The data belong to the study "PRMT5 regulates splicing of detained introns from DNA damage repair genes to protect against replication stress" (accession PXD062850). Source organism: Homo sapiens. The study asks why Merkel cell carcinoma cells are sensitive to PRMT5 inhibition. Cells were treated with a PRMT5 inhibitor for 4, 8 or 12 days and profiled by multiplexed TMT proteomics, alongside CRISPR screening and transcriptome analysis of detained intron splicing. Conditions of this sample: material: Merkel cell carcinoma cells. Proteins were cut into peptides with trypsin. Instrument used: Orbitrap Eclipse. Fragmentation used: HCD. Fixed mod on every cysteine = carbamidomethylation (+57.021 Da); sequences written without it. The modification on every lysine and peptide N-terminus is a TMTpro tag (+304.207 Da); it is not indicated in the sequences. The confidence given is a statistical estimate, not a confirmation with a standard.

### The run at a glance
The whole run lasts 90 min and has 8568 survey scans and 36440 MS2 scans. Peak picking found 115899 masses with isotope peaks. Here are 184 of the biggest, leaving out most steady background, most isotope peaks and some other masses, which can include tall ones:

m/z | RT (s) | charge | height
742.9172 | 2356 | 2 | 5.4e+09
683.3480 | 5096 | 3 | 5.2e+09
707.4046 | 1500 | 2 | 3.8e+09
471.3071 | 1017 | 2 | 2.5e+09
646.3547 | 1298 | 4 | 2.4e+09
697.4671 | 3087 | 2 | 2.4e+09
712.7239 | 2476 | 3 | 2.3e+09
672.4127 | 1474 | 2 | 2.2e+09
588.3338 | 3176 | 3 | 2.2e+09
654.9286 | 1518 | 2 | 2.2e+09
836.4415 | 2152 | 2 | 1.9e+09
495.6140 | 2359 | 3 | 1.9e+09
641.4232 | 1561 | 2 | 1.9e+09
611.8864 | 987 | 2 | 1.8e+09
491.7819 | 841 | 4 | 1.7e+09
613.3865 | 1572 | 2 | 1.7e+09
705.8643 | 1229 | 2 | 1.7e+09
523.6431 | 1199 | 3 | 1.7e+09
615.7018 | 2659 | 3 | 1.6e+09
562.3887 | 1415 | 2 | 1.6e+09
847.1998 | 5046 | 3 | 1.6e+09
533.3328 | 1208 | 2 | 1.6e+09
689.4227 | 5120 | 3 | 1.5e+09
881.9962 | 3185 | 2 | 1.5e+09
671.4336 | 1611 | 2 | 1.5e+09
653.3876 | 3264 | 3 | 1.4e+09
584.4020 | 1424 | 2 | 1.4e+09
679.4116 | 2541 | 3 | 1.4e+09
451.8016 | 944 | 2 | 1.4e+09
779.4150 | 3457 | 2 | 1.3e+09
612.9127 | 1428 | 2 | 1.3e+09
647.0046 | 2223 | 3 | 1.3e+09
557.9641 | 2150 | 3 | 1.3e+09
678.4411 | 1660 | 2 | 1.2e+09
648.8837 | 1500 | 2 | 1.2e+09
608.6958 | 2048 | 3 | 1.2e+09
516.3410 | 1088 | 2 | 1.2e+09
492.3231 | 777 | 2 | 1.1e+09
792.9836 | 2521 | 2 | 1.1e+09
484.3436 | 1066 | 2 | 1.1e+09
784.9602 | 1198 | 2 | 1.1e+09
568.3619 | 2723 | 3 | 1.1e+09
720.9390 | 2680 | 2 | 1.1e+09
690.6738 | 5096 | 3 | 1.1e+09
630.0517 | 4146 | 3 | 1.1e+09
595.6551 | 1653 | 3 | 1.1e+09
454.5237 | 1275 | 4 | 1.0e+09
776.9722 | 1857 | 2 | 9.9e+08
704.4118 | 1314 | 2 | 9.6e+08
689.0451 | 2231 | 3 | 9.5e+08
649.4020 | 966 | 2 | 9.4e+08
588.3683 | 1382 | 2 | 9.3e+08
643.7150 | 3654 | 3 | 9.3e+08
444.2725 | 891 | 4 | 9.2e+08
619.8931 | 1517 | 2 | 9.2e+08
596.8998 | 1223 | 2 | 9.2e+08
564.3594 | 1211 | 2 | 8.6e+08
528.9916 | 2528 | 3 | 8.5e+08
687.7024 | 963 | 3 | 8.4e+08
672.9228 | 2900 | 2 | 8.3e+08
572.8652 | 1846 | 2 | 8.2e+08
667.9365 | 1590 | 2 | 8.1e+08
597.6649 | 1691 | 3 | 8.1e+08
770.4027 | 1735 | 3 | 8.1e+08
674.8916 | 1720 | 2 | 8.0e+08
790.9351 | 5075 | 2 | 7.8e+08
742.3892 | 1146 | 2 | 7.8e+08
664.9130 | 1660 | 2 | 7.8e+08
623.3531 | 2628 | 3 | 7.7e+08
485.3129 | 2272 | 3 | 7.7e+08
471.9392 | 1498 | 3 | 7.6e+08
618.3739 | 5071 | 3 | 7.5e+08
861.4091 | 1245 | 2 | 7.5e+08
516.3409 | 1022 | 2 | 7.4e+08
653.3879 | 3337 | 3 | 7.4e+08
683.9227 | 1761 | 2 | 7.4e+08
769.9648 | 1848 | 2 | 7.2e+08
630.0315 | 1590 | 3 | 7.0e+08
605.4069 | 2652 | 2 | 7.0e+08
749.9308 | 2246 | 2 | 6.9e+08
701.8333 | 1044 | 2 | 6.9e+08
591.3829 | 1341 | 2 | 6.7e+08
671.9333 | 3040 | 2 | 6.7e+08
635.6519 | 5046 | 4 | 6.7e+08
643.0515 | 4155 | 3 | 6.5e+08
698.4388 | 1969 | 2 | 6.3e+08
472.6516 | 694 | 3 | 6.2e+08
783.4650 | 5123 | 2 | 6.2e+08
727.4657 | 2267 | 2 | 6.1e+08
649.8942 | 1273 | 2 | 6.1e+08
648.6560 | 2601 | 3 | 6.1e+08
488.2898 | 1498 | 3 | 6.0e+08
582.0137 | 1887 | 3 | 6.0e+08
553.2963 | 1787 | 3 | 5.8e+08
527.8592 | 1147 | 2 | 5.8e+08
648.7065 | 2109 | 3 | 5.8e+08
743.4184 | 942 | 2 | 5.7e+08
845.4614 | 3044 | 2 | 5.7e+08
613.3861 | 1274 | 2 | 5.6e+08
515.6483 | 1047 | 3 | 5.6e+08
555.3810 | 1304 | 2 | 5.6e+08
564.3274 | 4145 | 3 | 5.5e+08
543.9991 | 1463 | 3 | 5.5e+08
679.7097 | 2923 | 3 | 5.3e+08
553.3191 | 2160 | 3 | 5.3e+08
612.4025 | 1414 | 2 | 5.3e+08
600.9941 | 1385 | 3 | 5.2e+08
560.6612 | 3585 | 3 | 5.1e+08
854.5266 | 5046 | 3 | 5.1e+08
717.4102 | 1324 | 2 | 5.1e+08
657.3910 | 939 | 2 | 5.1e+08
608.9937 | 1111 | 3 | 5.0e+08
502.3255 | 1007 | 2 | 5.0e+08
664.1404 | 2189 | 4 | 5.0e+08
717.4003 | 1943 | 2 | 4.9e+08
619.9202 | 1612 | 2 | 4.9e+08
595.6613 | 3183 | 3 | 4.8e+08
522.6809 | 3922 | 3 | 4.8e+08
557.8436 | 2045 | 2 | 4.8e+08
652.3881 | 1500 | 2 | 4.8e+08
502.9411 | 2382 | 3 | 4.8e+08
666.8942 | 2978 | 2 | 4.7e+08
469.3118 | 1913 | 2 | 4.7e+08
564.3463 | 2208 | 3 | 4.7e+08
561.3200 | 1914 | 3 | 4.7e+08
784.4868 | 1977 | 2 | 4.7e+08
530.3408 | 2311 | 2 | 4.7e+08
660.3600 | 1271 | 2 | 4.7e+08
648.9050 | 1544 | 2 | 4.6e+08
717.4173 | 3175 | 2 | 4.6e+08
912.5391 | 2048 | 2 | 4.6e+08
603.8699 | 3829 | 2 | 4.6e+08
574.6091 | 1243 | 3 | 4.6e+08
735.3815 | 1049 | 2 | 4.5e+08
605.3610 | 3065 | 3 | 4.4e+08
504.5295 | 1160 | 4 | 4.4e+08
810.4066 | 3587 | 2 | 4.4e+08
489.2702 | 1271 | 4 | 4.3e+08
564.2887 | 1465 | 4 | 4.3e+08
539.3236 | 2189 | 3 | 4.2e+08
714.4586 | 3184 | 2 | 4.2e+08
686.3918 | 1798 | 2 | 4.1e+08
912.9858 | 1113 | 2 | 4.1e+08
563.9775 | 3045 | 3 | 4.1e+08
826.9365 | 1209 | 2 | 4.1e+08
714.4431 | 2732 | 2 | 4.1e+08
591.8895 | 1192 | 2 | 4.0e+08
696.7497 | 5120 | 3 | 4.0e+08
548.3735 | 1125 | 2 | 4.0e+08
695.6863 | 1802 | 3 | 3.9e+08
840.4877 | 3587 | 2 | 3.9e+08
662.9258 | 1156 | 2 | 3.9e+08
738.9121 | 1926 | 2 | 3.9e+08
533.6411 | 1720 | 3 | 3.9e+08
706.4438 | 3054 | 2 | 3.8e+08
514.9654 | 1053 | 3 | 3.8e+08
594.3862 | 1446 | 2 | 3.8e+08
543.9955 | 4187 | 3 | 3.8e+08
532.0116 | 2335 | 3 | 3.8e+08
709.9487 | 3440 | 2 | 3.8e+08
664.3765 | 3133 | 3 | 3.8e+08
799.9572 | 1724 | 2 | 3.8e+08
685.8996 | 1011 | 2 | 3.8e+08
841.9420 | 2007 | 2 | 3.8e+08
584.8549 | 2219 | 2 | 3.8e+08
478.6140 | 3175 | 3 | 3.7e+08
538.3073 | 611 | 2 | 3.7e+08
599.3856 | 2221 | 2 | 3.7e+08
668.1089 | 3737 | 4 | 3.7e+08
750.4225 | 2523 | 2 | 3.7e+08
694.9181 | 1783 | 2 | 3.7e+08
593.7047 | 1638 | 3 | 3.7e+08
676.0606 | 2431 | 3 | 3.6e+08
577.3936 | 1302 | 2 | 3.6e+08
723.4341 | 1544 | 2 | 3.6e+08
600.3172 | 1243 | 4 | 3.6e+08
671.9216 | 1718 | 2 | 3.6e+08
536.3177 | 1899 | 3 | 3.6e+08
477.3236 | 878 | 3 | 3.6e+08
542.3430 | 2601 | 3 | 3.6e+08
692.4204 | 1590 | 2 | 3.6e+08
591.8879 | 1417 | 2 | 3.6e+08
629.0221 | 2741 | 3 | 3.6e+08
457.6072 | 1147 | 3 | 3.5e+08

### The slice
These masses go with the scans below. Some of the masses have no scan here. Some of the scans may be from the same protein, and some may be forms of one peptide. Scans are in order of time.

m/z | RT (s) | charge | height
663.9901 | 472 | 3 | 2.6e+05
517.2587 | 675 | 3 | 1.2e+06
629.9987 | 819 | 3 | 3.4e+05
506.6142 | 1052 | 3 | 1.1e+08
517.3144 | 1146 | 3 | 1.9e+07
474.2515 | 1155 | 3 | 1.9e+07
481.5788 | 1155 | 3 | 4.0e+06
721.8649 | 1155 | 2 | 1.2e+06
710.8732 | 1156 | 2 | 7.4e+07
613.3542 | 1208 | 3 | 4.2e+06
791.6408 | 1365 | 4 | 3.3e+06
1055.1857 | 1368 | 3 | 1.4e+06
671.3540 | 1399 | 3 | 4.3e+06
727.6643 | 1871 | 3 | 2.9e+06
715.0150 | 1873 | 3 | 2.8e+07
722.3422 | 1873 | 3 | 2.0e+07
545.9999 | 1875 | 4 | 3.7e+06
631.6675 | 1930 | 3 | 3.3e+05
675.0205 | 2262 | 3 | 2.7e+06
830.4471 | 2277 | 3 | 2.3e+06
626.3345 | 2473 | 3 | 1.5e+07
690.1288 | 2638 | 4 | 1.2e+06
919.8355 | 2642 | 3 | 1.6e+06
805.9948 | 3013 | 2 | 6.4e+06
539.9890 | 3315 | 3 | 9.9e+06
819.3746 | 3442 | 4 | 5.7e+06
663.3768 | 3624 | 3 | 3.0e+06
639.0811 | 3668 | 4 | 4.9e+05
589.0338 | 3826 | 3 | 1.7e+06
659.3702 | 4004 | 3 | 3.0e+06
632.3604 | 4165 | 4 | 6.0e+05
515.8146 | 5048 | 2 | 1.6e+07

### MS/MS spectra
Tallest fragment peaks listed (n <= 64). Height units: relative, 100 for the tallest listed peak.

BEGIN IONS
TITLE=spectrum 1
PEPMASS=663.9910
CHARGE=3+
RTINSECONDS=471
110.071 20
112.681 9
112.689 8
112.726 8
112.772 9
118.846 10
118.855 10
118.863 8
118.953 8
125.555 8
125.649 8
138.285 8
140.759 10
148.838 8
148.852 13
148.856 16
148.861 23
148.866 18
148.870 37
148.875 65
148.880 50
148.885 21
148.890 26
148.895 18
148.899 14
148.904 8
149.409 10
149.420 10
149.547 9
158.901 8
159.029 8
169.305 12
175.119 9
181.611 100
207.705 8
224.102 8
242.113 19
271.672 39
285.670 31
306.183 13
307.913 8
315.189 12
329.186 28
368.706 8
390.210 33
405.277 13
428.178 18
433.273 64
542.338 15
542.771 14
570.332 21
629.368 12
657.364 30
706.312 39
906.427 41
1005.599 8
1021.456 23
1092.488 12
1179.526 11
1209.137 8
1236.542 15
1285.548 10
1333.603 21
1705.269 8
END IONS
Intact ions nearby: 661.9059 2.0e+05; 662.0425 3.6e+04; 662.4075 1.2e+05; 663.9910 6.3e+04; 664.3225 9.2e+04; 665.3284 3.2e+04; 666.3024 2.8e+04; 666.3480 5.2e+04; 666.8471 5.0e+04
Annotation:
110.071,imm H
175.119,y1
224.102,internal-SPG-H2O
242.113,internal-SPG
285.670,b2^2
329.186,b3^2
368.706,b4-H2O^2
390.210,y3
405.277,a1
428.178,internal-PGSAD
433.273,b1
542.338,a2
542.771,b8^2
570.332,b2
629.368,a3
657.364,b3
706.312,y6
906.427,y8
1021.456,y9
1092.488,y10
1179.526,y11
1236.542,y12
1333.603,y13
Proposed peptide: QHSPGSADSLSNDSQR, probability 0.99
Protein: Protein CBFA2T2 (CBFA2T2, O43439)

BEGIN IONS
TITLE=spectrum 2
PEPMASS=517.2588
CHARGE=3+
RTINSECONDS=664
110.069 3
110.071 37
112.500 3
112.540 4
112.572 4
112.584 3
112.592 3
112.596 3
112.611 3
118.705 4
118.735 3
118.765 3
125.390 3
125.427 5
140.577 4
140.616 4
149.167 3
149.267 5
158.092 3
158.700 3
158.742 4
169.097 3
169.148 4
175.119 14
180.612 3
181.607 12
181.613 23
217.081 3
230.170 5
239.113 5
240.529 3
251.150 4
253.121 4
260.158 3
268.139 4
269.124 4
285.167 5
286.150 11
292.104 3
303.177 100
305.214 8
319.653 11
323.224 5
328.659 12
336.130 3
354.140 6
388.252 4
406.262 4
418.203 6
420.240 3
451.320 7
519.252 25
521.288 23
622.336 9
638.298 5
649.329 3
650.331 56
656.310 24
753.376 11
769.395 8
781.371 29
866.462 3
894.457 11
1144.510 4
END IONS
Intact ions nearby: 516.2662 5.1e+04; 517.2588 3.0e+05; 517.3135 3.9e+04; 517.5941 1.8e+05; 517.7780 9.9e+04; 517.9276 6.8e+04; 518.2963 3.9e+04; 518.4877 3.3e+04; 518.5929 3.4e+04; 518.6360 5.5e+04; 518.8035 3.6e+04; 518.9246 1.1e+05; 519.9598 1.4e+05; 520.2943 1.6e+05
Annotation:
110.071,imm H
158.092,y1-NH3
175.119,y1
217.081,internal-TD
239.113,internal-HT
251.150,internal-LH
285.167,y2-H2O
286.150,y2-NH3
303.177,y2
305.214,cleaved tag
319.653,y5-H2O^2
328.659,y5^2
336.130,internal-HTD-H2O
354.140,internal-HTD
406.262,b1
418.203,y3
519.252,y4
521.288,b2
622.336,a3
638.298,y5-H2O
650.331,b3
656.310,y5
753.376,a4
769.395,y6
781.371,b4
866.462,a5
894.457,b5
1144.510,y9
Proposed peptide: TDEMLHTDQR, probability 0.99
Protein: AT-rich interactive domain-containing protein 1A (ARID1A, O14497)

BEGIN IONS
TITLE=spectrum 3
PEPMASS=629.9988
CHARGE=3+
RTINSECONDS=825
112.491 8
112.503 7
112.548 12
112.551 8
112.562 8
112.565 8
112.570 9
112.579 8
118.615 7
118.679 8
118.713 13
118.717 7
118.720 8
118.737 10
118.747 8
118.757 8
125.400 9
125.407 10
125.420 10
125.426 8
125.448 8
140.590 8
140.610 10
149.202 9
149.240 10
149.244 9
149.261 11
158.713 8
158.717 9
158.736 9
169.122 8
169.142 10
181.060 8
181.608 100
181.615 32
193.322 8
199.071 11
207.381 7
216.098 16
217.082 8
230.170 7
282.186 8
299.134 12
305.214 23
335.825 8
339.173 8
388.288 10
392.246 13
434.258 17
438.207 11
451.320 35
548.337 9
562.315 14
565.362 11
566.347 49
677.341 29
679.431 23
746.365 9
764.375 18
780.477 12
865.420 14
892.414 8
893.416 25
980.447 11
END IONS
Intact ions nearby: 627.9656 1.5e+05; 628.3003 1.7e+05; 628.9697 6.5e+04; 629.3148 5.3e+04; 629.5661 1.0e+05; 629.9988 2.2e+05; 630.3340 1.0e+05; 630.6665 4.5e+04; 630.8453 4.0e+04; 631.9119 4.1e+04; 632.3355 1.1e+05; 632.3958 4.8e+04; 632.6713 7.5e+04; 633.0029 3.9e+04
Annotation:
305.214,cleaved tag
434.258,b1
451.320,y1
548.337,y2-H2O
562.315,b2
566.347,y2
677.341,b3
679.431,y3
746.365,b4-H2O
764.375,b4
780.477,y4
865.420,a5
893.416,b5
980.447,b6
Proposed peptide: EQDSESQTLDK, probability 0.99
Protein: Caspase-8 (CASP8, Q14790)

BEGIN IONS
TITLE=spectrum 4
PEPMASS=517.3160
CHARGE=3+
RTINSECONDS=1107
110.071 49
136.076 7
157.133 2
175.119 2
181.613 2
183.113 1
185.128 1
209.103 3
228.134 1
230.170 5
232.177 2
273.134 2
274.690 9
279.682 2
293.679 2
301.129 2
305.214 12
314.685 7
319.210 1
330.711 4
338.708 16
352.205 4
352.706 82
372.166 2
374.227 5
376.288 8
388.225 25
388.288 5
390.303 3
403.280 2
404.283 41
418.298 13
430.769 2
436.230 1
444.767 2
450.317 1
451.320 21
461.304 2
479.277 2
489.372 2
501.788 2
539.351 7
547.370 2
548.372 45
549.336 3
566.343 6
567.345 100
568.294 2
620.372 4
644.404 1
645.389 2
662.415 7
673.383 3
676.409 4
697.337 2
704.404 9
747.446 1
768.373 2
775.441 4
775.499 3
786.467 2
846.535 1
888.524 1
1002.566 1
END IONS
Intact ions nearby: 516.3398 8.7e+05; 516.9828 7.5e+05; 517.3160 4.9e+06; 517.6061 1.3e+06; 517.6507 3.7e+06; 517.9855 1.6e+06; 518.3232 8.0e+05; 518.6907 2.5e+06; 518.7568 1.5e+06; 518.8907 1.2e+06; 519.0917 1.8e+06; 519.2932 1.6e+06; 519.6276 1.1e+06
Annotation:
110.071,imm H
136.076,imm Y
157.133,internal-AL-CO
185.128,internal-AL
209.103,internal-HA
228.134,internal-LN
273.134,internal-YH-CO
274.690,y2^2
301.129,internal-YH
305.214,cleaved tag
352.706,b3^2
372.166,internal-YHA
376.288,a1
388.225,b4^2
404.283,b1
436.230,internal-HALN
444.767,b5^2
451.320,y1
501.788,b6^2
539.351,a2
548.372,y2
549.336,b2-H2O
567.345,b2
644.404,y3-H2O
645.389,y3-NH3
662.415,y3
676.409,a3
704.404,b3
747.446,a4
775.441,b4
775.499,y4
846.535,y5
888.524,b5
1002.566,b6
Proposed peptide: VYHALNPK, probability 0.99
Protein: Transmembrane protein 248 (TMEM248, Q9NWD8)

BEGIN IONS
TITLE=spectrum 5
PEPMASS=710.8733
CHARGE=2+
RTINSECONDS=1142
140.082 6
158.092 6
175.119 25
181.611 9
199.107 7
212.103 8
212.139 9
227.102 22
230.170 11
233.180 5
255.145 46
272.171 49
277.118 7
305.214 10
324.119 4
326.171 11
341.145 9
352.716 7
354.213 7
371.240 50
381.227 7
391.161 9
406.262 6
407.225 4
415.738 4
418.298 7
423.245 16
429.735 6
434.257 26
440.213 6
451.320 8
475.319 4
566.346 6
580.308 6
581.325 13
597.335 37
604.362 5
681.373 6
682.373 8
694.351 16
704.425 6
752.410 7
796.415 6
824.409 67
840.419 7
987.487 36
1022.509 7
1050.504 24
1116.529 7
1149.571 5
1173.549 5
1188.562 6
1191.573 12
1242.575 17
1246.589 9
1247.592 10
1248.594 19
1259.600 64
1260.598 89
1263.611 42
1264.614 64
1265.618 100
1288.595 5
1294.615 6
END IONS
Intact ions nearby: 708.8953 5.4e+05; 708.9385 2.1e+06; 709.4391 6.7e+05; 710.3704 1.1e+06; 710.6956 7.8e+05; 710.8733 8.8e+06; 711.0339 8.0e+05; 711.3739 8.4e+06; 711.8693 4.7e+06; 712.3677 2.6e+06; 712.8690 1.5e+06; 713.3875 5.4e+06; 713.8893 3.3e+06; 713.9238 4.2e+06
Annotation:
158.092,y1-NH3
175.119,y1
255.145,y2-NH3
272.171,y2
305.214,cleaved tag
326.171,internal-PEV
341.145,internal-ENP
354.213,y3-NH3
371.240,y3
391.161,internal-FEN
406.262,a1
434.257,b1
440.213,internal-NPEV
580.308,y5-NH3
581.325,b2
597.335,y5
682.373,a3
694.351,y6-NH3
796.415,a4
824.409,b4
840.419,y7
987.487,y8
1022.509,a6
1050.504,b6
1149.571,b7
Proposed peptide: EFENPEVPR, probability 0.99
Protein: Double-strand-break repair protein rad21 homolog (RAD21, O60216)

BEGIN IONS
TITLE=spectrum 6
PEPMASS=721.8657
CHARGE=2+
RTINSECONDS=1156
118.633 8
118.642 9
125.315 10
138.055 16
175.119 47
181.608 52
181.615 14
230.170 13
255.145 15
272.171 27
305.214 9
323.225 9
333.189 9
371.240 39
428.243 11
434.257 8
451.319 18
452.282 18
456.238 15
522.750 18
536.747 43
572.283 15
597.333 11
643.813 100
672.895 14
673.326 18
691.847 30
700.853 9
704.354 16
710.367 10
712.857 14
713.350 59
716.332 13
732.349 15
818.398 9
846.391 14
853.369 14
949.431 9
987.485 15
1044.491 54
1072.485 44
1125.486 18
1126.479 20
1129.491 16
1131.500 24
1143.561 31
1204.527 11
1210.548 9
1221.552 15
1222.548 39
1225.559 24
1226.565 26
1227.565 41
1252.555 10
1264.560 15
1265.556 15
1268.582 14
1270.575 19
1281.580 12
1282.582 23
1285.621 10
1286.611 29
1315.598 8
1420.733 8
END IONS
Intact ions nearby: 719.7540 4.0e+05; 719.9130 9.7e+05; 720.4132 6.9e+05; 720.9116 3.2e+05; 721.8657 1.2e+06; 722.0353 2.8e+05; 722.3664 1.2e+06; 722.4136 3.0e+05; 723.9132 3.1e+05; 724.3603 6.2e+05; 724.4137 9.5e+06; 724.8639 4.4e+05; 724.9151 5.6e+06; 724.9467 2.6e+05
Against scan 5, the neutral mass is about 21.98 Da heavier. The peaks in common include scan 5's y1, y2, y3, y5 and y8. Moved by the same mass: that scan's b1 to 456.238, b4 to 846.391, b6 to 1072.485.
Annotation:
175.119,y1
255.145,y2-NH3
272.171,y2
305.214,cleaved tag
371.240,y3
428.243,a1
456.238,b1
597.333,y5
704.354,a3
712.857,precursor-H2O^2
713.350,precursor-NH3^2
732.349,b3
818.398,a4
846.391,b4
987.485,y8
1044.491,a6
1072.485,b6
Proposed peptide: EFENPEVPR plus a sodium ion in place of a proton (+21.982 Da), site not determined, probability 0.90
Protein: Double-strand-break repair protein rad21 homolog (RAD21, O60216)

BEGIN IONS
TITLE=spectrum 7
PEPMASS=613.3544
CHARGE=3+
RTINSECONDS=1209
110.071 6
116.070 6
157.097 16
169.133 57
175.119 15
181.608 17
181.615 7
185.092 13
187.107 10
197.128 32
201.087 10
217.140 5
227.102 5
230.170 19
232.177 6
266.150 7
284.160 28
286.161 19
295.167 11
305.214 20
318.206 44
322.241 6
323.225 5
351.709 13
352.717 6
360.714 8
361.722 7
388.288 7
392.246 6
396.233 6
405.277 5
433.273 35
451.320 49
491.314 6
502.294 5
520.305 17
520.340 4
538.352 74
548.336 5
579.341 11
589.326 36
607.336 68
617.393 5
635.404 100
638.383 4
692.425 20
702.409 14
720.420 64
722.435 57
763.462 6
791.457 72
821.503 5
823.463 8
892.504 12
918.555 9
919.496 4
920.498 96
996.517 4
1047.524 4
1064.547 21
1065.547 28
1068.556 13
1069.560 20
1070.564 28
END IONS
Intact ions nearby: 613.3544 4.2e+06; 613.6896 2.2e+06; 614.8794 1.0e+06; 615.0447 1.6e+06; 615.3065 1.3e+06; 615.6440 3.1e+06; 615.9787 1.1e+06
Annotation:
157.097,internal-SP-CO
169.133,internal-PV-CO
185.092,internal-SP
187.107,internal-VS
197.128,internal-PV
201.087,internal-AE
227.102,internal-EP
266.150,internal-PVS-H2O
284.160,internal-PVS
305.214,cleaved tag
318.206,y3^2
352.717,y4-H2O^2
361.722,y4^2
405.277,a1
433.273,b1
451.320,y1
502.294,b2-H2O
520.305,b2
520.340,y2-H2O
538.352,y2
579.341,a3
589.326,b3-H2O
607.336,b3
617.393,y3-H2O
635.404,y3
692.425,a4
702.409,b4-H2O
720.420,b4
722.435,y4
763.462,a5
791.457,b5
821.503,y5
892.504,a6
918.555,y6
920.498,b6
Proposed peptide: QSSLAEPVSPSK, probability 0.99
Protein: A-kinase anchor protein 10, mitochondrial (AKAP10, O43572)

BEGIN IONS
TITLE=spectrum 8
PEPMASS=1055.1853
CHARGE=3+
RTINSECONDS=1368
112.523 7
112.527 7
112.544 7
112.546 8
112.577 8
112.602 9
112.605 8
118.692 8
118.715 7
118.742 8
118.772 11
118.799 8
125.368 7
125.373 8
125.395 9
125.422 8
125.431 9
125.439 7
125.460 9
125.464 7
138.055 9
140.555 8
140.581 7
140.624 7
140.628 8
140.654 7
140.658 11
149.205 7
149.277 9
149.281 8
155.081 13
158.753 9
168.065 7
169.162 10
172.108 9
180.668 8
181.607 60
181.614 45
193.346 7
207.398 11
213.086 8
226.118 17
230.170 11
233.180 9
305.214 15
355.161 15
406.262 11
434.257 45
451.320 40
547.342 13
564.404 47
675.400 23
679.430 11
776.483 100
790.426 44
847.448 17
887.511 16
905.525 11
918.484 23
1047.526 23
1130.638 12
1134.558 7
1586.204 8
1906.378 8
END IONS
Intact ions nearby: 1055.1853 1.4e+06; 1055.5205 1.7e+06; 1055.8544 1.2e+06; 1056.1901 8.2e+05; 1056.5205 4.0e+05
Annotation:
155.081,internal-GP
213.086,internal-PD
226.118,internal-PGA
305.214,cleaved tag
355.161,internal-PGAE
406.262,a1
434.257,b1
451.320,y1
547.342,b2
564.404,y2
675.400,b3
679.430,y3
776.483,y4
790.426,b4
847.448,b5
887.511,y5-H2O
905.525,y5
918.484,b6
1047.526,b7
1130.638,y8
1134.558,b8
Proposed peptide: ELQDGAESNGGGGGGGAGSGGGPGAEPDLK, probability 0.90
Protein: AT-rich interactive domain-containing protein 1A (ARID1A, O14497)

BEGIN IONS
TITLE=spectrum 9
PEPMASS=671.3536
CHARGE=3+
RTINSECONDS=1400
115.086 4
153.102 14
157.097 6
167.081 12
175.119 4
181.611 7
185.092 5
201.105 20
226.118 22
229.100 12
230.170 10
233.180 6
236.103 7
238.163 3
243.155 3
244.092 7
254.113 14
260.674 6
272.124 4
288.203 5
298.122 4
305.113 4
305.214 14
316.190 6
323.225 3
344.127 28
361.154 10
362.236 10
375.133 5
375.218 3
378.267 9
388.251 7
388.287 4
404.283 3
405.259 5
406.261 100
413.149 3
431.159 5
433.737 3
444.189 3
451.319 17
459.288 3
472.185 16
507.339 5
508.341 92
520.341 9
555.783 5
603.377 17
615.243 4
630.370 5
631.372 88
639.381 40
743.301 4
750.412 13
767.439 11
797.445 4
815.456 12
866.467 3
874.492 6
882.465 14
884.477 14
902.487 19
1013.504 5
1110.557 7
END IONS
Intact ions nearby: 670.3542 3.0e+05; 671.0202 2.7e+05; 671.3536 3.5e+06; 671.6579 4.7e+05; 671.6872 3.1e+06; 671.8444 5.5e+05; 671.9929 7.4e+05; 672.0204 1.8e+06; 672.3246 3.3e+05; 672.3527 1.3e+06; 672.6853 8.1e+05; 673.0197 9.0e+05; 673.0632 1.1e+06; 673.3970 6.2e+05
Annotation:
157.097,internal-PS-CO
167.081,internal-PS-H2O
185.092,internal-PS
201.105,internal-PM-CO
226.118,internal-PQ
229.100,internal-PM
244.092,internal-DQ
254.113,internal-PSS-H2O
272.124,internal-PSS
305.214,cleaved tag
344.127,internal-PMD
375.133,internal-MDQ
378.267,a1
406.261,b1
431.159,internal-SPMD
451.319,y1
472.185,internal-PMDQ
508.341,y2
555.783,y7^2
603.377,a3
615.243,internal-PSSPMD
631.372,b3
639.381,y3
750.412,y4-NH3
767.439,y4
797.445,b5-H2O
815.456,b5
874.492,a6
882.465,y5
884.477,b6-H2O
902.487,b6
1013.504,y6
1110.557,y7
Proposed peptide: TPQPSSPMDQMGK, probability 0.99
Protein: AT-rich interactive domain-containing protein 1A (ARID1A, O14497)

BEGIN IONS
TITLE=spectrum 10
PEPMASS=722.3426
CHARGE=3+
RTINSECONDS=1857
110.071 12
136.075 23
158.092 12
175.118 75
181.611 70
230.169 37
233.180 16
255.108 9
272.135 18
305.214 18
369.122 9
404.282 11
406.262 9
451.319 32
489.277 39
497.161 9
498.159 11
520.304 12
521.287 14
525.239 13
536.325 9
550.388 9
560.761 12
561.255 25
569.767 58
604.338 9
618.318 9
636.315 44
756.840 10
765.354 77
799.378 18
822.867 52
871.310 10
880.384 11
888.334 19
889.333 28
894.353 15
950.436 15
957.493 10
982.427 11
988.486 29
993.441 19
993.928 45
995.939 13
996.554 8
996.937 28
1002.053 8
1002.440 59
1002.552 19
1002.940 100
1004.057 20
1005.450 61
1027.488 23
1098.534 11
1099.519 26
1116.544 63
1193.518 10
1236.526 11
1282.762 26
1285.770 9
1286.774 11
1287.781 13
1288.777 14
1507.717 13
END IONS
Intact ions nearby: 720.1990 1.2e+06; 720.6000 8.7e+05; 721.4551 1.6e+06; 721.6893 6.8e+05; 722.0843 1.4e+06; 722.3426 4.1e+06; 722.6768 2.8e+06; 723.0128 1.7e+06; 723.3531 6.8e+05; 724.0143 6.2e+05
Annotation:
136.075,imm Y
158.092,y1-NH3
175.118,y1
272.135,y2-NH3
305.214,cleaved tag
406.262,b1
489.277,y4
521.287,b2
618.318,y5
636.315,b3
756.840,y12-NH3^2
765.354,y12^2
799.378,b4
822.867,y13^2
880.384,y14^2
988.486,y8
1098.534,y9-H2O
1099.519,y9-NH3
1116.544,y9
1236.526,y10-NH3
Proposed peptide: TDDYLDQPCLETVNR and a sodium ion in place of a proton (+21.982 Da), position not fixed by the fragments, probability 0.90
Protein: Rab GDP dissociation inhibitor alpha (GDI1, P31150)

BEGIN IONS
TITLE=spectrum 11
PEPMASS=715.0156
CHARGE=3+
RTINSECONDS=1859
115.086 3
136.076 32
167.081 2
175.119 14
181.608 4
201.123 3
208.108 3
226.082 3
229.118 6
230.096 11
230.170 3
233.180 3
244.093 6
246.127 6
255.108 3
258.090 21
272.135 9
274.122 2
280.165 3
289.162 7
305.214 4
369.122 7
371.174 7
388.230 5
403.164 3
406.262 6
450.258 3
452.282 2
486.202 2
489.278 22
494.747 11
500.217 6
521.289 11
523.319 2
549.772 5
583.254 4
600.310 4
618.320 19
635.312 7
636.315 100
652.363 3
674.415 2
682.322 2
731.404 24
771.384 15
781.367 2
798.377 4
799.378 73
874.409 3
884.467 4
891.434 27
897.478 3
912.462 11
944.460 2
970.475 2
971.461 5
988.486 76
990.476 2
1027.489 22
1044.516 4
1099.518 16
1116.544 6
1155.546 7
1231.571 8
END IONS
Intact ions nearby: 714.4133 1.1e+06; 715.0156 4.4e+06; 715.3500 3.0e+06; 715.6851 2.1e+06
Compared with scan 10, the neutral mass is about 21.98 Da lighter. Shared peaks include scan 10's b2, b3, b4, y1, y4, y5, y8 and y9.
Annotation:
136.076,imm Y
175.119,y1
201.123,internal-TV
229.118,internal-LD
230.096,internal-PC-CO
244.093,internal-DQ
246.127,internal-CL-CO
258.090,internal-PC
272.135,y2-NH3
274.122,internal-CL
289.162,y2
305.214,cleaved tag
371.174,internal-PCL
388.230,y3
403.164,internal-CLE
406.262,b1
489.278,y4
494.747,y8^2
500.217,internal-PCLE
521.289,b2
549.772,y9-H2O^2
600.310,y5-H2O
618.320,y5
636.315,b3
731.404,y6
771.384,a4
781.367,b4-H2O
799.378,b4
874.409,y7-NH3
884.467,a5
891.434,y7
912.462,b5
970.475,y8-H2O
971.461,y8-NH3
988.486,y8
1027.489,b6
1099.518,y9-NH3
1116.544,y9
1155.546,b7
1231.571,y10
Proposed peptide: TDDYLDQPCLETVNR, probability 0.99
Protein: Rab GDP dissociation inhibitor alpha (GDI1, P31150)

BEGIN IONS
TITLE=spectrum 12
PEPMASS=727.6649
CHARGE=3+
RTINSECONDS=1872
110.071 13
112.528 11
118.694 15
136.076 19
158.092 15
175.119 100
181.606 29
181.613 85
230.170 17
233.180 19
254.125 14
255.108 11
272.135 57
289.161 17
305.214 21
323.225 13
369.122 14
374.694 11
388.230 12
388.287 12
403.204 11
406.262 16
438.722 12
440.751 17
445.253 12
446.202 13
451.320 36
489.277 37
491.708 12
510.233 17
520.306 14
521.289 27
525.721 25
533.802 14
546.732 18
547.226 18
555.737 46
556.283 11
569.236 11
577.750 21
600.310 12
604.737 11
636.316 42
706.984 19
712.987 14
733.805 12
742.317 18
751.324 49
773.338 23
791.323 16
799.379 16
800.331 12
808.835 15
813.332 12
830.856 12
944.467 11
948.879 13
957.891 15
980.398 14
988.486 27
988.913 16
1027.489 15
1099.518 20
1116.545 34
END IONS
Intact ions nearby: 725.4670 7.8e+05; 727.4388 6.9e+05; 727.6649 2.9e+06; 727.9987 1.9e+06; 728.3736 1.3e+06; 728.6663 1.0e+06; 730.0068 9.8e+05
Compared with scan 11, this peptide measures about 37.95 Da heavier. The peaks in common include that scan's b3, b4, y1, y2, y3, y4, y8 and y9.
Annotation:
136.076,imm Y
158.092,y1-NH3
175.119,y1
272.135,y2-NH3
289.161,y2
305.214,cleaved tag
388.230,y3
406.262,b1
489.277,y4
521.289,b2
600.310,y5-H2O
636.316,b3
773.338,y12^2
799.379,b4
830.856,y13^2
988.486,y8
1099.518,y9-NH3
1116.545,y9
Proposed peptide: TDDYLDQPCLETVNR with a calcium ion in place of two protons (+37.947 Da) (unlocalised), probability 0.90
Protein: Rab GDP dissociation inhibitor alpha (GDI1, P31150)

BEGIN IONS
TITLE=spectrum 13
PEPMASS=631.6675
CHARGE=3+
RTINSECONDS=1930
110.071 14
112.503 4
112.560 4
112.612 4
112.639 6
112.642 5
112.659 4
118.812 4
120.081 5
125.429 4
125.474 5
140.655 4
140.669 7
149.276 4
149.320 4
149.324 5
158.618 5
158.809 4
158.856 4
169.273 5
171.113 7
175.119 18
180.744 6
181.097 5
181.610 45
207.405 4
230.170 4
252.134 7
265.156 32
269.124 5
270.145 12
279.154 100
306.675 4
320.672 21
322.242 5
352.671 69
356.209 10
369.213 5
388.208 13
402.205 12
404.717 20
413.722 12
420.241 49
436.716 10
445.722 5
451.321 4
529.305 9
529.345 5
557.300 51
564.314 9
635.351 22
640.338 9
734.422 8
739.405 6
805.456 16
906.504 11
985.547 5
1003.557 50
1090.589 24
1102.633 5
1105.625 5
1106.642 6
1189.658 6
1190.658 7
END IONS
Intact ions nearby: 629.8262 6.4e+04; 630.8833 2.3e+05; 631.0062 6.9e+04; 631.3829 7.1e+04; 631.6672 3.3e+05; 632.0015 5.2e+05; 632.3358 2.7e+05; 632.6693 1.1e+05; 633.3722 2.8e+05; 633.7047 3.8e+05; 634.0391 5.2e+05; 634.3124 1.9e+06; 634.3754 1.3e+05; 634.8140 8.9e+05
Annotation:
110.071,imm H
120.081,imm F
171.113,internal-AV
175.119,y1
270.145,b2-H2O^2
279.154,b2^2
352.671,b3^2
369.213,internal-PTAV
402.205,b4^2
420.241,b1
436.716,b5-H2O^2
445.722,b5^2
529.305,a2
557.300,b2
564.314,y4
635.351,y5
640.338,b3-CH4SO
734.422,y6
739.405,b4-CH4SO
805.456,y7
906.504,y8
985.547,y9-H2O
1003.557,y9
1090.589,y10
1189.658,y11
1190.658,y11 iso1
Proposed peptide: DHM[+15.9949]VSPTAVAFLER, probability 0.99
Protein: Syntaxin-10 (STX10, O60499)

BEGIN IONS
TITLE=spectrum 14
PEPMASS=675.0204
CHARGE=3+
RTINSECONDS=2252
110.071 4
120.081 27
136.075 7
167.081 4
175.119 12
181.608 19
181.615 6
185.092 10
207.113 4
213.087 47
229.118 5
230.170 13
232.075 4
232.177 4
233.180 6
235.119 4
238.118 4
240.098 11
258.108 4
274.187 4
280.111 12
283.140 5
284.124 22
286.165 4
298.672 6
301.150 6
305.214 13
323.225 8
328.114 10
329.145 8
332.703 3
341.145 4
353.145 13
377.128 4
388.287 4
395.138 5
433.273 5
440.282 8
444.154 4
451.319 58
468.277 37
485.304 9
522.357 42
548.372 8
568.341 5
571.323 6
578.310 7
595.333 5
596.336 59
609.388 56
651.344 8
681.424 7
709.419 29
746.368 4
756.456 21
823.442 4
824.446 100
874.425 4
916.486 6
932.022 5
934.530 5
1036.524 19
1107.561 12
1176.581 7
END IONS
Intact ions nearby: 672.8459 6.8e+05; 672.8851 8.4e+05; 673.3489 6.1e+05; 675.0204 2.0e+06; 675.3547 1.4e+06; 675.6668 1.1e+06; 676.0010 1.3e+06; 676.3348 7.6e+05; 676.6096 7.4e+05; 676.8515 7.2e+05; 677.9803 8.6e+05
Annotation:
120.081,imm F
136.075,imm Y
185.092,internal-DP-CO
213.087,internal-DP
229.118,internal-ID
232.075,internal-AC
284.124,internal-PDA
305.214,cleaved tag
328.114,internal-DPD
377.128,internal-CFS-H2O
395.138,internal-CFS
440.282,a1
444.154,internal-PDAC
451.319,y1
468.277,b1
522.357,y2
568.341,a2
596.336,b2
609.388,y3
681.424,a3
709.419,b3
756.456,y4
824.446,b4
916.486,y5
1036.524,b6
1107.561,b7
Proposed peptide: YQIDPDACFSAK, probability 0.99
Protein: Non-selective voltage-gated ion channel VDAC1 (VDAC1, P21796)

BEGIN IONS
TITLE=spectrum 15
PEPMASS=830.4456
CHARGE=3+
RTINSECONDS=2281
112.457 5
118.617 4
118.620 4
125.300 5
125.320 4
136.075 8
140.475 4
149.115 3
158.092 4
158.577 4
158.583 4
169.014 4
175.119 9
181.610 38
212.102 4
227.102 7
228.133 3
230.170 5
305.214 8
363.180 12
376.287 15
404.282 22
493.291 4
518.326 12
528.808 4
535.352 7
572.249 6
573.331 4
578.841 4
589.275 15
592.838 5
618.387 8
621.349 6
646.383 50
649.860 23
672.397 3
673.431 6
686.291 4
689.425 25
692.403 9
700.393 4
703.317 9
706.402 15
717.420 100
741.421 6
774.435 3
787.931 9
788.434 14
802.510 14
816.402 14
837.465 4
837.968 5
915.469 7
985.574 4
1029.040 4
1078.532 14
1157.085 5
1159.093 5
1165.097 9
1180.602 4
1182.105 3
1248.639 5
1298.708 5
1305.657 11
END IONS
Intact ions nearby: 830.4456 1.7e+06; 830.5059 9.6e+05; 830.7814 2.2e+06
Annotation:
136.075,imm Y
158.092,y1-NH3
175.119,y1
228.133,internal-GGI
305.214,cleaved tag
363.180,y3
493.291,b6^2
528.808,b7^2
572.249,y5-NH3
573.331,b2-NH3
589.275,y5
592.838,b8^2
621.349,b9^2
649.860,b10^2
686.291,y6-NH3
703.317,y6
706.402,b11^2
741.421,b4-NH3
787.931,b12^2
788.434,b12^2 iso1
816.402,y7
837.465,b13^2
837.968,b13^2 iso1
915.469,y8
985.574,b6
1078.532,y9
1248.639,y11
1298.708,b10
1305.657,y12
Proposed peptide: ERPALNAQGGIYVINPEMGR, probability 0.99
Protein: Microfibril-associated glycoprotein 3 (MFAP3, P55082)

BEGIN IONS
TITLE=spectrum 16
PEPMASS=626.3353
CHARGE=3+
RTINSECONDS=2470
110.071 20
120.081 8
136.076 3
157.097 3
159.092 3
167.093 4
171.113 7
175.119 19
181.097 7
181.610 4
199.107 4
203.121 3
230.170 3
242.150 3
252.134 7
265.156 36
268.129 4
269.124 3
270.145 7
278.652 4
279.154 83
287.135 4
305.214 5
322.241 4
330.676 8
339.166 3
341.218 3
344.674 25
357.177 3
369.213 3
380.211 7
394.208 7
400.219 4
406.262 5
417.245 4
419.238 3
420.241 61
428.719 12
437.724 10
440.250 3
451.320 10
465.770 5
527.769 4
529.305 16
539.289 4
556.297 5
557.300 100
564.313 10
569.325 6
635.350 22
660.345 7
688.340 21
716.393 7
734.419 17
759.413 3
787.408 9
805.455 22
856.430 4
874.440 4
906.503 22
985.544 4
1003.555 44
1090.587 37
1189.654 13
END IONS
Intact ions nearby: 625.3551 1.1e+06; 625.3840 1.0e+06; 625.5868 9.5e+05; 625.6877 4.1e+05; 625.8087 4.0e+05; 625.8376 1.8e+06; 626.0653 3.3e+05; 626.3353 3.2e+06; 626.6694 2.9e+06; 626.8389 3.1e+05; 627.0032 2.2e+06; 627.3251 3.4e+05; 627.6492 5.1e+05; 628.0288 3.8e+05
Compared with scan 13, this peptide measures about 16.00 Da lighter. Shared peaks include scan 13's y4, y5, y6, y7, y8, y9, y10 and y11. Moved by the same mass, divided by the ion's charge: that scan's b3^2 to 344.674, b4^2 to 394.208, b5^2 to 437.724.
Annotation:
110.071,imm H
120.081,imm F
171.113,internal-AV
175.119,y1
181.097,internal-PT-H2O
199.107,internal-PT
242.150,internal-AVA
270.145,b2-H2O^2
279.154,b2^2
287.135,y2-NH3
305.214,cleaved tag
344.674,b3^2
357.177,internal-SPTA
369.213,internal-PTAV
394.208,b4^2
400.219,y3-NH3
417.245,y3
420.241,b1
428.719,b5-H2O^2
437.724,b5^2
440.250,internal-PTAVA
527.769,b7-H2O^2
529.305,a2
539.289,b2-H2O
557.300,b2
564.313,y4
635.350,y5
660.345,a3
688.340,b3
734.419,y6
759.413,a4
787.408,b4
805.455,y7
856.430,b5-H2O
874.440,b5
906.503,y8
985.544,y9-H2O
1003.555,y9
1090.587,y10
1189.654,y11
Proposed peptide: DHMVSPTAVAFLER, probability 0.99
Protein: Syntaxin-10 (STX10, O60499)

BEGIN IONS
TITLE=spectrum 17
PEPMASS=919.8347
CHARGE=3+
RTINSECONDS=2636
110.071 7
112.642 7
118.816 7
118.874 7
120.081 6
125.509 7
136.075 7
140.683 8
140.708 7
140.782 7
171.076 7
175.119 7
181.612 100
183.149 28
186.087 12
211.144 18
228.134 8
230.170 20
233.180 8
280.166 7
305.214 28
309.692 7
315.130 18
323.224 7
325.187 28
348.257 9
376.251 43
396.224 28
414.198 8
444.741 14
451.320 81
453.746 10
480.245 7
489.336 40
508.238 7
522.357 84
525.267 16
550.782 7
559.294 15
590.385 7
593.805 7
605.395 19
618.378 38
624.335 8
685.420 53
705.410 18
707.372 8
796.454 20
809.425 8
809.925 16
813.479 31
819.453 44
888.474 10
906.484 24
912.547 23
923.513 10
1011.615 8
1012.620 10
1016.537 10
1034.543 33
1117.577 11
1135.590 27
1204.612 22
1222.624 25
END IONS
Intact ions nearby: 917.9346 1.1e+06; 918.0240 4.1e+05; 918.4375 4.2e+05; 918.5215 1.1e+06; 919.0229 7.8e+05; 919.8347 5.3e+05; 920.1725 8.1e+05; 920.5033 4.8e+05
Annotation:
136.075,imm Y
183.149,internal-PL-CO
186.087,internal-NA
211.144,internal-PL
228.134,internal-LN
305.214,cleaved tag
315.130,internal-NAE
325.187,internal-PLN
348.257,a1
376.251,b1
396.224,internal-PLNA
414.198,internal-QTSP
451.320,y1
489.336,b2
522.357,y2
525.267,internal-PLNAE
590.385,a3
618.378,b3
624.335,internal-PLNAEV
685.420,y3
705.410,b4
796.454,y4-NH3
813.479,y4
819.453,b5
888.474,b6-H2O
906.484,b6
912.547,y5
1011.615,y6
1016.537,b7-H2O
1034.543,b7
1117.577,b8-H2O
1135.590,b8
1204.612,b9-H2O
1222.624,b9
Proposed peptide: AIESNSQTSPLNAEVVQYAK, probability 0.99
Protein: F-box/LRR-repeat protein 4 (FBXL4, Q9UKA2)

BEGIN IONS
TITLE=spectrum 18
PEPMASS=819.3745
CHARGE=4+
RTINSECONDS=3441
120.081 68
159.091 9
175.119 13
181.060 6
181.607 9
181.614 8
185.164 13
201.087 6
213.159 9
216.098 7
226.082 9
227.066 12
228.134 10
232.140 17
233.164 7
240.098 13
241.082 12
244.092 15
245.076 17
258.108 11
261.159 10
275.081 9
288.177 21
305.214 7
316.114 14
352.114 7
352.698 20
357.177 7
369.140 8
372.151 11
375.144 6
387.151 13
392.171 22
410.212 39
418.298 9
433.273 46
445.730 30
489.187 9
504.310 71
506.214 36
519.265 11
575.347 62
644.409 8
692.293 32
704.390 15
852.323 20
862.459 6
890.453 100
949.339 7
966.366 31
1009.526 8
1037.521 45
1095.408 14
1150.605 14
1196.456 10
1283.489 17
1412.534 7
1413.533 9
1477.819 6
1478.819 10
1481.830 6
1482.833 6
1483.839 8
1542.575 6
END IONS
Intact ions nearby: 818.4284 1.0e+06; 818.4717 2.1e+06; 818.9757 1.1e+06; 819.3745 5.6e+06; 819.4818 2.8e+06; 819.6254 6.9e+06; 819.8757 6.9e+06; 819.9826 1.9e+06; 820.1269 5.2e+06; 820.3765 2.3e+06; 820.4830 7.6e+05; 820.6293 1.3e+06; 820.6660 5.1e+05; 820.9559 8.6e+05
Annotation:
120.081,imm F
159.091,imm W
175.119,y1
185.164,internal-LV-CO
201.087,internal-AE
213.159,internal-LV
216.098,internal-NE-CO
226.082,internal-NE-H2O
227.066,internal-ED-H2O
228.134,internal-IN
232.140,y2
233.164,internal-FL-CO
240.098,internal-EQ-H2O
244.092,internal-NE
245.076,internal-ED
258.108,internal-EQ
261.159,internal-FL
275.081,internal-NC
305.214,cleaved tag
316.114,internal-AED
357.177,internal-INE
369.140,internal-EQE-H2O
372.151,internal-NEQ
375.144,y3-NH3
387.151,internal-EQE
392.171,y3
433.273,b1
489.187,y4-NH3
504.310,b2
506.214,y4
575.347,b3
692.293,y5
704.390,b4
852.323,y6
862.459,a6
890.453,b6
949.339,y7-NH3
966.366,y7
1009.526,a7
1037.521,b7
1095.408,y8
1150.605,b8
1196.456,y9
1283.489,y10
1412.534,y11
1413.533,y11 iso1
Proposed peptide: QAAEDAFLVINEQEESTENCWNCGR, probability 0.99
Protein: Protein CBFA2T2 (CBFA2T2, O43439)

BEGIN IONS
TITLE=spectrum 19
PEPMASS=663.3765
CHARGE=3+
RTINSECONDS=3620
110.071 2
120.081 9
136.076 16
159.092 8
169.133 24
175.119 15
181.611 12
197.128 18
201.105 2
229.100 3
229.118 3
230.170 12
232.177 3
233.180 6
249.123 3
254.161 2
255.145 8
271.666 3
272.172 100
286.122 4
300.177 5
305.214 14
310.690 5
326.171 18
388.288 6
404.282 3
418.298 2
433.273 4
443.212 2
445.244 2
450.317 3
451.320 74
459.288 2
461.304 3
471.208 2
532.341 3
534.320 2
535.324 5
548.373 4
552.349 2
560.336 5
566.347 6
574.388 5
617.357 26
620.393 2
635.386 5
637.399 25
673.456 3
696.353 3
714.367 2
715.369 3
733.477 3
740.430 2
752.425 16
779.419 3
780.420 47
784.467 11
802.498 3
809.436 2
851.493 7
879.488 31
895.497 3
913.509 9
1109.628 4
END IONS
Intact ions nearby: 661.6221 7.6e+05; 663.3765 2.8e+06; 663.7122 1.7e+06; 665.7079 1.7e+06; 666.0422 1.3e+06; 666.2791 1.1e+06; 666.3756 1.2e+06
Annotation:
120.081,imm F
136.076,imm Y
159.092,imm W
169.133,internal-VP-CO
197.128,internal-VP
229.118,internal-VE
305.214,cleaved tag
310.690,y2-NH3^2
326.171,internal-PVE
451.320,y1
459.288,b2
532.341,a3
560.336,b3
617.357,b4
637.399,y2
752.425,a5
780.420,b5
784.467,y3
851.493,a6
879.488,b6
895.497,y4-H2O
913.509,y4
1109.628,y6
Proposed peptide: PGTGYVPVEFWK, probability 0.99
Protein: Protein CBFA2T2 (CBFA2T2, O43439)

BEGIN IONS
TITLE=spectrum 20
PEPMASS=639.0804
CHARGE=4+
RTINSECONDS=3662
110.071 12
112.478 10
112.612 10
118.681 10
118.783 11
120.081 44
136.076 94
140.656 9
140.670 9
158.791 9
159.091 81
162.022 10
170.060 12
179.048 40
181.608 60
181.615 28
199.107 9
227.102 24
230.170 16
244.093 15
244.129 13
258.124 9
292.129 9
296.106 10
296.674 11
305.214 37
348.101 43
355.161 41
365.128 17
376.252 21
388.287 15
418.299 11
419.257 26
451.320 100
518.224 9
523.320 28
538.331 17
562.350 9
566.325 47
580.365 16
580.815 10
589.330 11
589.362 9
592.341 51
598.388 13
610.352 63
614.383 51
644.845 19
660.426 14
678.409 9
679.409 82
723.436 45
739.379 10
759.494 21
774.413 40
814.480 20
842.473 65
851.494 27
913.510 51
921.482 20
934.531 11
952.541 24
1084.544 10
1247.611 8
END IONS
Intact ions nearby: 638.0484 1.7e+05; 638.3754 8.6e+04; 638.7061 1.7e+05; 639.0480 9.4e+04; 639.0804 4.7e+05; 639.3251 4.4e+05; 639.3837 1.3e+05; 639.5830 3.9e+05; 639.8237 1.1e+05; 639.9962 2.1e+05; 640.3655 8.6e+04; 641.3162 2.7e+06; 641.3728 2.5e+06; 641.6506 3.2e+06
Annotation:
120.081,imm F
136.076,imm Y
305.214,cleaved tag
355.161,internal-PEQ
376.252,b1
451.320,y1
518.224,internal-PEQY
523.320,b2
592.341,b3-H2O
610.352,b3
614.383,y2
723.436,b4
774.413,y3
851.494,b5
921.482,y4
934.531,b6-H2O
952.541,b6
1084.544,y5
1247.611,y6
Proposed peptide: AFSIQTPEQYYFCYK, probability 0.99
Protein: Tyrosine-protein phosphatase non-receptor type 9 (PTPN9, P43378)

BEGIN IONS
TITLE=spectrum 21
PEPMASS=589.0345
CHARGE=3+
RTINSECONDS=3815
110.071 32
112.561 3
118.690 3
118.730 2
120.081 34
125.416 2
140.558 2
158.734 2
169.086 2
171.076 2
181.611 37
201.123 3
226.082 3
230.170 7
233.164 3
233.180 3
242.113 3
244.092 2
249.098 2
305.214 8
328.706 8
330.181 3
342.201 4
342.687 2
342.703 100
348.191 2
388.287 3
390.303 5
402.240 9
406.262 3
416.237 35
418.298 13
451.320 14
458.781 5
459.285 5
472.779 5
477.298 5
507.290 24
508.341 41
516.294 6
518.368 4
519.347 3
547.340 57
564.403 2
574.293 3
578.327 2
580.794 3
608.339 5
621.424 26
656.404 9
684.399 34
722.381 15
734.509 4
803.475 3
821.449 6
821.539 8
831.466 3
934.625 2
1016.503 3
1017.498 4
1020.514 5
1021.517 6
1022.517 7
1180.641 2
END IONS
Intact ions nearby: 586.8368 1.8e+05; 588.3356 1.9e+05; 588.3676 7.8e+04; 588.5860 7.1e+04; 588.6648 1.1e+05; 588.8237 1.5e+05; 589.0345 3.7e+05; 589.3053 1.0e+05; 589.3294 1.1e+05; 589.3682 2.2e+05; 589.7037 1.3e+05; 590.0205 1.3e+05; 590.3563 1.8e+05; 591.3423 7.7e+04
Annotation:
110.071,imm H
120.081,imm F
201.123,internal-IS
305.214,cleaved tag
330.181,internal-FIS-H2O
342.703,b3^2
348.191,internal-FIS
390.303,a1
416.237,b4^2
418.298,b1
451.320,y1
472.779,b5^2
507.290,b6-H2O^2
508.341,y2
516.294,b6^2
519.347,a2
547.340,b2
621.424,y3
656.404,a3
684.399,b3
734.509,y4
803.475,a4
821.539,y5
831.466,b4
934.625,y6
Proposed peptide: IEHFISILGK, probability 0.99
Protein: Volume-regulated anion channel subunit LRRC8C (LRRC8C, Q8TDW0) (or a close relative)

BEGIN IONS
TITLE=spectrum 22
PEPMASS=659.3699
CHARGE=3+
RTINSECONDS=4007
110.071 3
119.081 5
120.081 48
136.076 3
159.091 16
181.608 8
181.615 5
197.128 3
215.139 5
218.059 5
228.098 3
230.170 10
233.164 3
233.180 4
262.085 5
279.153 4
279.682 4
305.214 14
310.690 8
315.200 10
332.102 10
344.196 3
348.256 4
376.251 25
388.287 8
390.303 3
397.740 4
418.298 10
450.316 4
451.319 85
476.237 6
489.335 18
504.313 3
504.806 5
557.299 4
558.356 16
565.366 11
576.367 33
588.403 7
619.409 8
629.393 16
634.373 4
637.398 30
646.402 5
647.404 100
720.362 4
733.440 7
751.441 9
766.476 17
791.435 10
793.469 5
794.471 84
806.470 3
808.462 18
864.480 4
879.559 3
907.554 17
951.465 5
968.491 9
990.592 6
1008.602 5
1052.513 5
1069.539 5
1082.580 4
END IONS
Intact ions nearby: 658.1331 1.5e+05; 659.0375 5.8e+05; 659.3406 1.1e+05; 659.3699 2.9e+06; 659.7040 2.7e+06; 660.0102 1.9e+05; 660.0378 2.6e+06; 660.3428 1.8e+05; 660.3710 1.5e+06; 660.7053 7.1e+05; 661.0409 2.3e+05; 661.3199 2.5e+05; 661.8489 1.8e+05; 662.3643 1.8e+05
Annotation:
120.081,imm F
159.091,imm W
197.128,internal-LT-H2O
215.139,internal-LT
218.059,internal-CG
262.085,internal-TC
305.214,cleaved tag
310.690,y2-NH3^2
332.102,internal-CGN
348.256,a1
376.251,b1
451.319,y1
476.237,y5-NH3^2
489.335,b2
558.356,b3-H2O
576.367,b3
619.409,a4
629.393,b4-H2O
637.398,y2
647.404,b4
751.441,y3
766.476,a5
791.435,y4-NH3
794.471,b5
808.462,y4
879.559,a6
907.554,b6
951.465,y5-NH3
968.491,y5
990.592,b7-H2O
1008.602,b7
1052.513,y6-NH3
1069.539,y6
Proposed peptide: ALSAFLTCGNWK, probability 0.99
Protein: Elongator complex protein 1 (ELP1, O95163)

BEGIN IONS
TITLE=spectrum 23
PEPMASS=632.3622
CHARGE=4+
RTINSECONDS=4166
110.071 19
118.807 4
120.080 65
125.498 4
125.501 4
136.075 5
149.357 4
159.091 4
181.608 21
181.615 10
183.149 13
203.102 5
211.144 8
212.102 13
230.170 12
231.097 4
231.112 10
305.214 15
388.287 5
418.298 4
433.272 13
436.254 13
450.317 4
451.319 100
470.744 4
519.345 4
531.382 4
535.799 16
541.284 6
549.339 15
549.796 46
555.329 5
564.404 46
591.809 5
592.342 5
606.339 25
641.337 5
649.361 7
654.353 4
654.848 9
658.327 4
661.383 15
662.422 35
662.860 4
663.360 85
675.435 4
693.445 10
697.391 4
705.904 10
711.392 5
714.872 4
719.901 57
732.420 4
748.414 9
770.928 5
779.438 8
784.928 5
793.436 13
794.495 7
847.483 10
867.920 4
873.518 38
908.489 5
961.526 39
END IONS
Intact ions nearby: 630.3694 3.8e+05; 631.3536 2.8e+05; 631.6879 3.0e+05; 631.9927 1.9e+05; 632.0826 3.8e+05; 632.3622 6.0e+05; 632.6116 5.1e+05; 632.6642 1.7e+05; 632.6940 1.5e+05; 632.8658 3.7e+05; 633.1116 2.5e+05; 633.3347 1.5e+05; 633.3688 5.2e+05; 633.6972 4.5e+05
Annotation:
110.071,imm H
120.080,imm F
203.102,internal-TE-CO
231.097,internal-TE
305.214,cleaved tag
433.272,b1
451.319,y1
541.284,b7-NH3^2
549.796,b7^2
564.404,y2
606.339,b8^2
654.353,b9-H2O^2
654.848,b9-NH3^2
661.383,b3
663.360,b9^2
675.435,y3-H2O
693.445,y3
711.392,b10-NH3^2
719.901,b10^2
748.414,b4
784.928,b11-NH3^2
793.436,b11^2
794.495,y4
847.483,b5
908.489,b13-H2O^2
961.526,b6
Proposed peptide: QIDSVNHINLFFTELK, probability 0.99
Protein: Elongator complex protein 1 (ELP1, O95163)

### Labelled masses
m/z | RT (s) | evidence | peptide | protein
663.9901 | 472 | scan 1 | QHSPGSADSLSNDSQR | CBFA2T2
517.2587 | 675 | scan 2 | TDEMLHTDQR | ARID1A
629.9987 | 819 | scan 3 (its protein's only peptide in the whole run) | EQDSESQTLDK | CASP8 (rests on one peptide)
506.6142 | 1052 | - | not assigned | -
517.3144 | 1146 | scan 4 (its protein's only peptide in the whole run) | VYHALNPK | TMEM248 (rests on one peptide)
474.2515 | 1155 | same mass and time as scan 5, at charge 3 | EFENPEVPR | RAD21
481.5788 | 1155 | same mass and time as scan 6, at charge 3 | EFENPEVPR with a sodium ion in place of a proton (+21.982 Da); the site is not settled | RAD21
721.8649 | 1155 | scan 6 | EFENPEVPR plus a sodium ion in place of a proton (+21.982 Da), site not determined | RAD21
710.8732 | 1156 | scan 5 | EFENPEVPR | RAD21
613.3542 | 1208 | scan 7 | QSSLAEPVSPSK | AKAP10
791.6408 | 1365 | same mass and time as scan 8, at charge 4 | ELQDGAESNGGGGGGGAGSGGGPGAEPDLK | ARID1A
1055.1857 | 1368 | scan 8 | ELQDGAESNGGGGGGGAGSGGGPGAEPDLK | ARID1A
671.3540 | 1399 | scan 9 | TPQPSSPMDQMGK | ARID1A
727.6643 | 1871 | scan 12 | TDDYLDQPCLETVNR, carrying a calcium ion in place of two protons (+37.947 Da) at an undetermined site | GDI1
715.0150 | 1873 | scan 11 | TDDYLDQPCLETVNR | GDI1
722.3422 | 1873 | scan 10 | TDDYLDQPCLETVNR with a sodium ion in place of a proton (+21.982 Da) (unlocalised) | GDI1
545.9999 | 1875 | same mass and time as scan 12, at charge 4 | TDDYLDQPCLETVNR, carrying a calcium ion in place of two protons (+37.947 Da) at an undetermined site | GDI1
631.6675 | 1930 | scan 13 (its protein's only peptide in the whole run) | DHM[+15.9949]VSPTAVAFLER | STX10 (rests on one peptide)
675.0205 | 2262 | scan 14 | YQIDPDACFSAK | VDAC1
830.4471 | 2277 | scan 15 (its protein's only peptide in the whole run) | ERPALNAQGGIYVINPEMGR | MFAP3 (rests on one peptide)
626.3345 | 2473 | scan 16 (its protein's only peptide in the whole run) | DHMVSPTAVAFLER | STX10 (rests on one peptide)
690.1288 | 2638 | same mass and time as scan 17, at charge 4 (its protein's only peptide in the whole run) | AIESNSQTSPLNAEVVQYAK | FBXL4 (rests on one peptide)
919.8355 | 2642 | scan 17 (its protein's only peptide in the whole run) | AIESNSQTSPLNAEVVQYAK | FBXL4 (rests on one peptide)
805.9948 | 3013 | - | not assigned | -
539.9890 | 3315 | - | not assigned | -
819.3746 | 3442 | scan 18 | QAAEDAFLVINEQEESTENCWNCGR | CBFA2T2
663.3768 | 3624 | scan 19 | PGTGYVPVEFWK | CBFA2T2
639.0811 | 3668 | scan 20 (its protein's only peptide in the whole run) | AFSIQTPEQYYFCYK | PTPN9 (rests on one peptide)
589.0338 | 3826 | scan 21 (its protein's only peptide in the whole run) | IEHFISILGK | LRRC8C (or a close relative) (rests on one peptide)
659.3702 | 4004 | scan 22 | ALSAFLTCGNWK | ELP1
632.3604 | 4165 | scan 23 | QIDSVNHINLFFTELK | ELP1
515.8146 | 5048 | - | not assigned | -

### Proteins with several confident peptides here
- Scans 1, 18 and 19: 3 peptides of Protein CBFA2T2 (CBFA2T2, O43439). These scans cover residues 407-422, 428-439 and 488-512 of its 604 residues.
- Scans 2, 8 and 9: 3 peptides of AT-rich interactive domain-containing protein 1A (ARID1A, O14497). These scans cover residues 72-101, 377-389 and 1529-1538 of its 2285 residues.
- Scans 22 and 23: 2 peptides of Elongator complex protein 1 (ELP1, O95163). These scans cover residues 773-788 and 1018-1029 of its 1332 residues.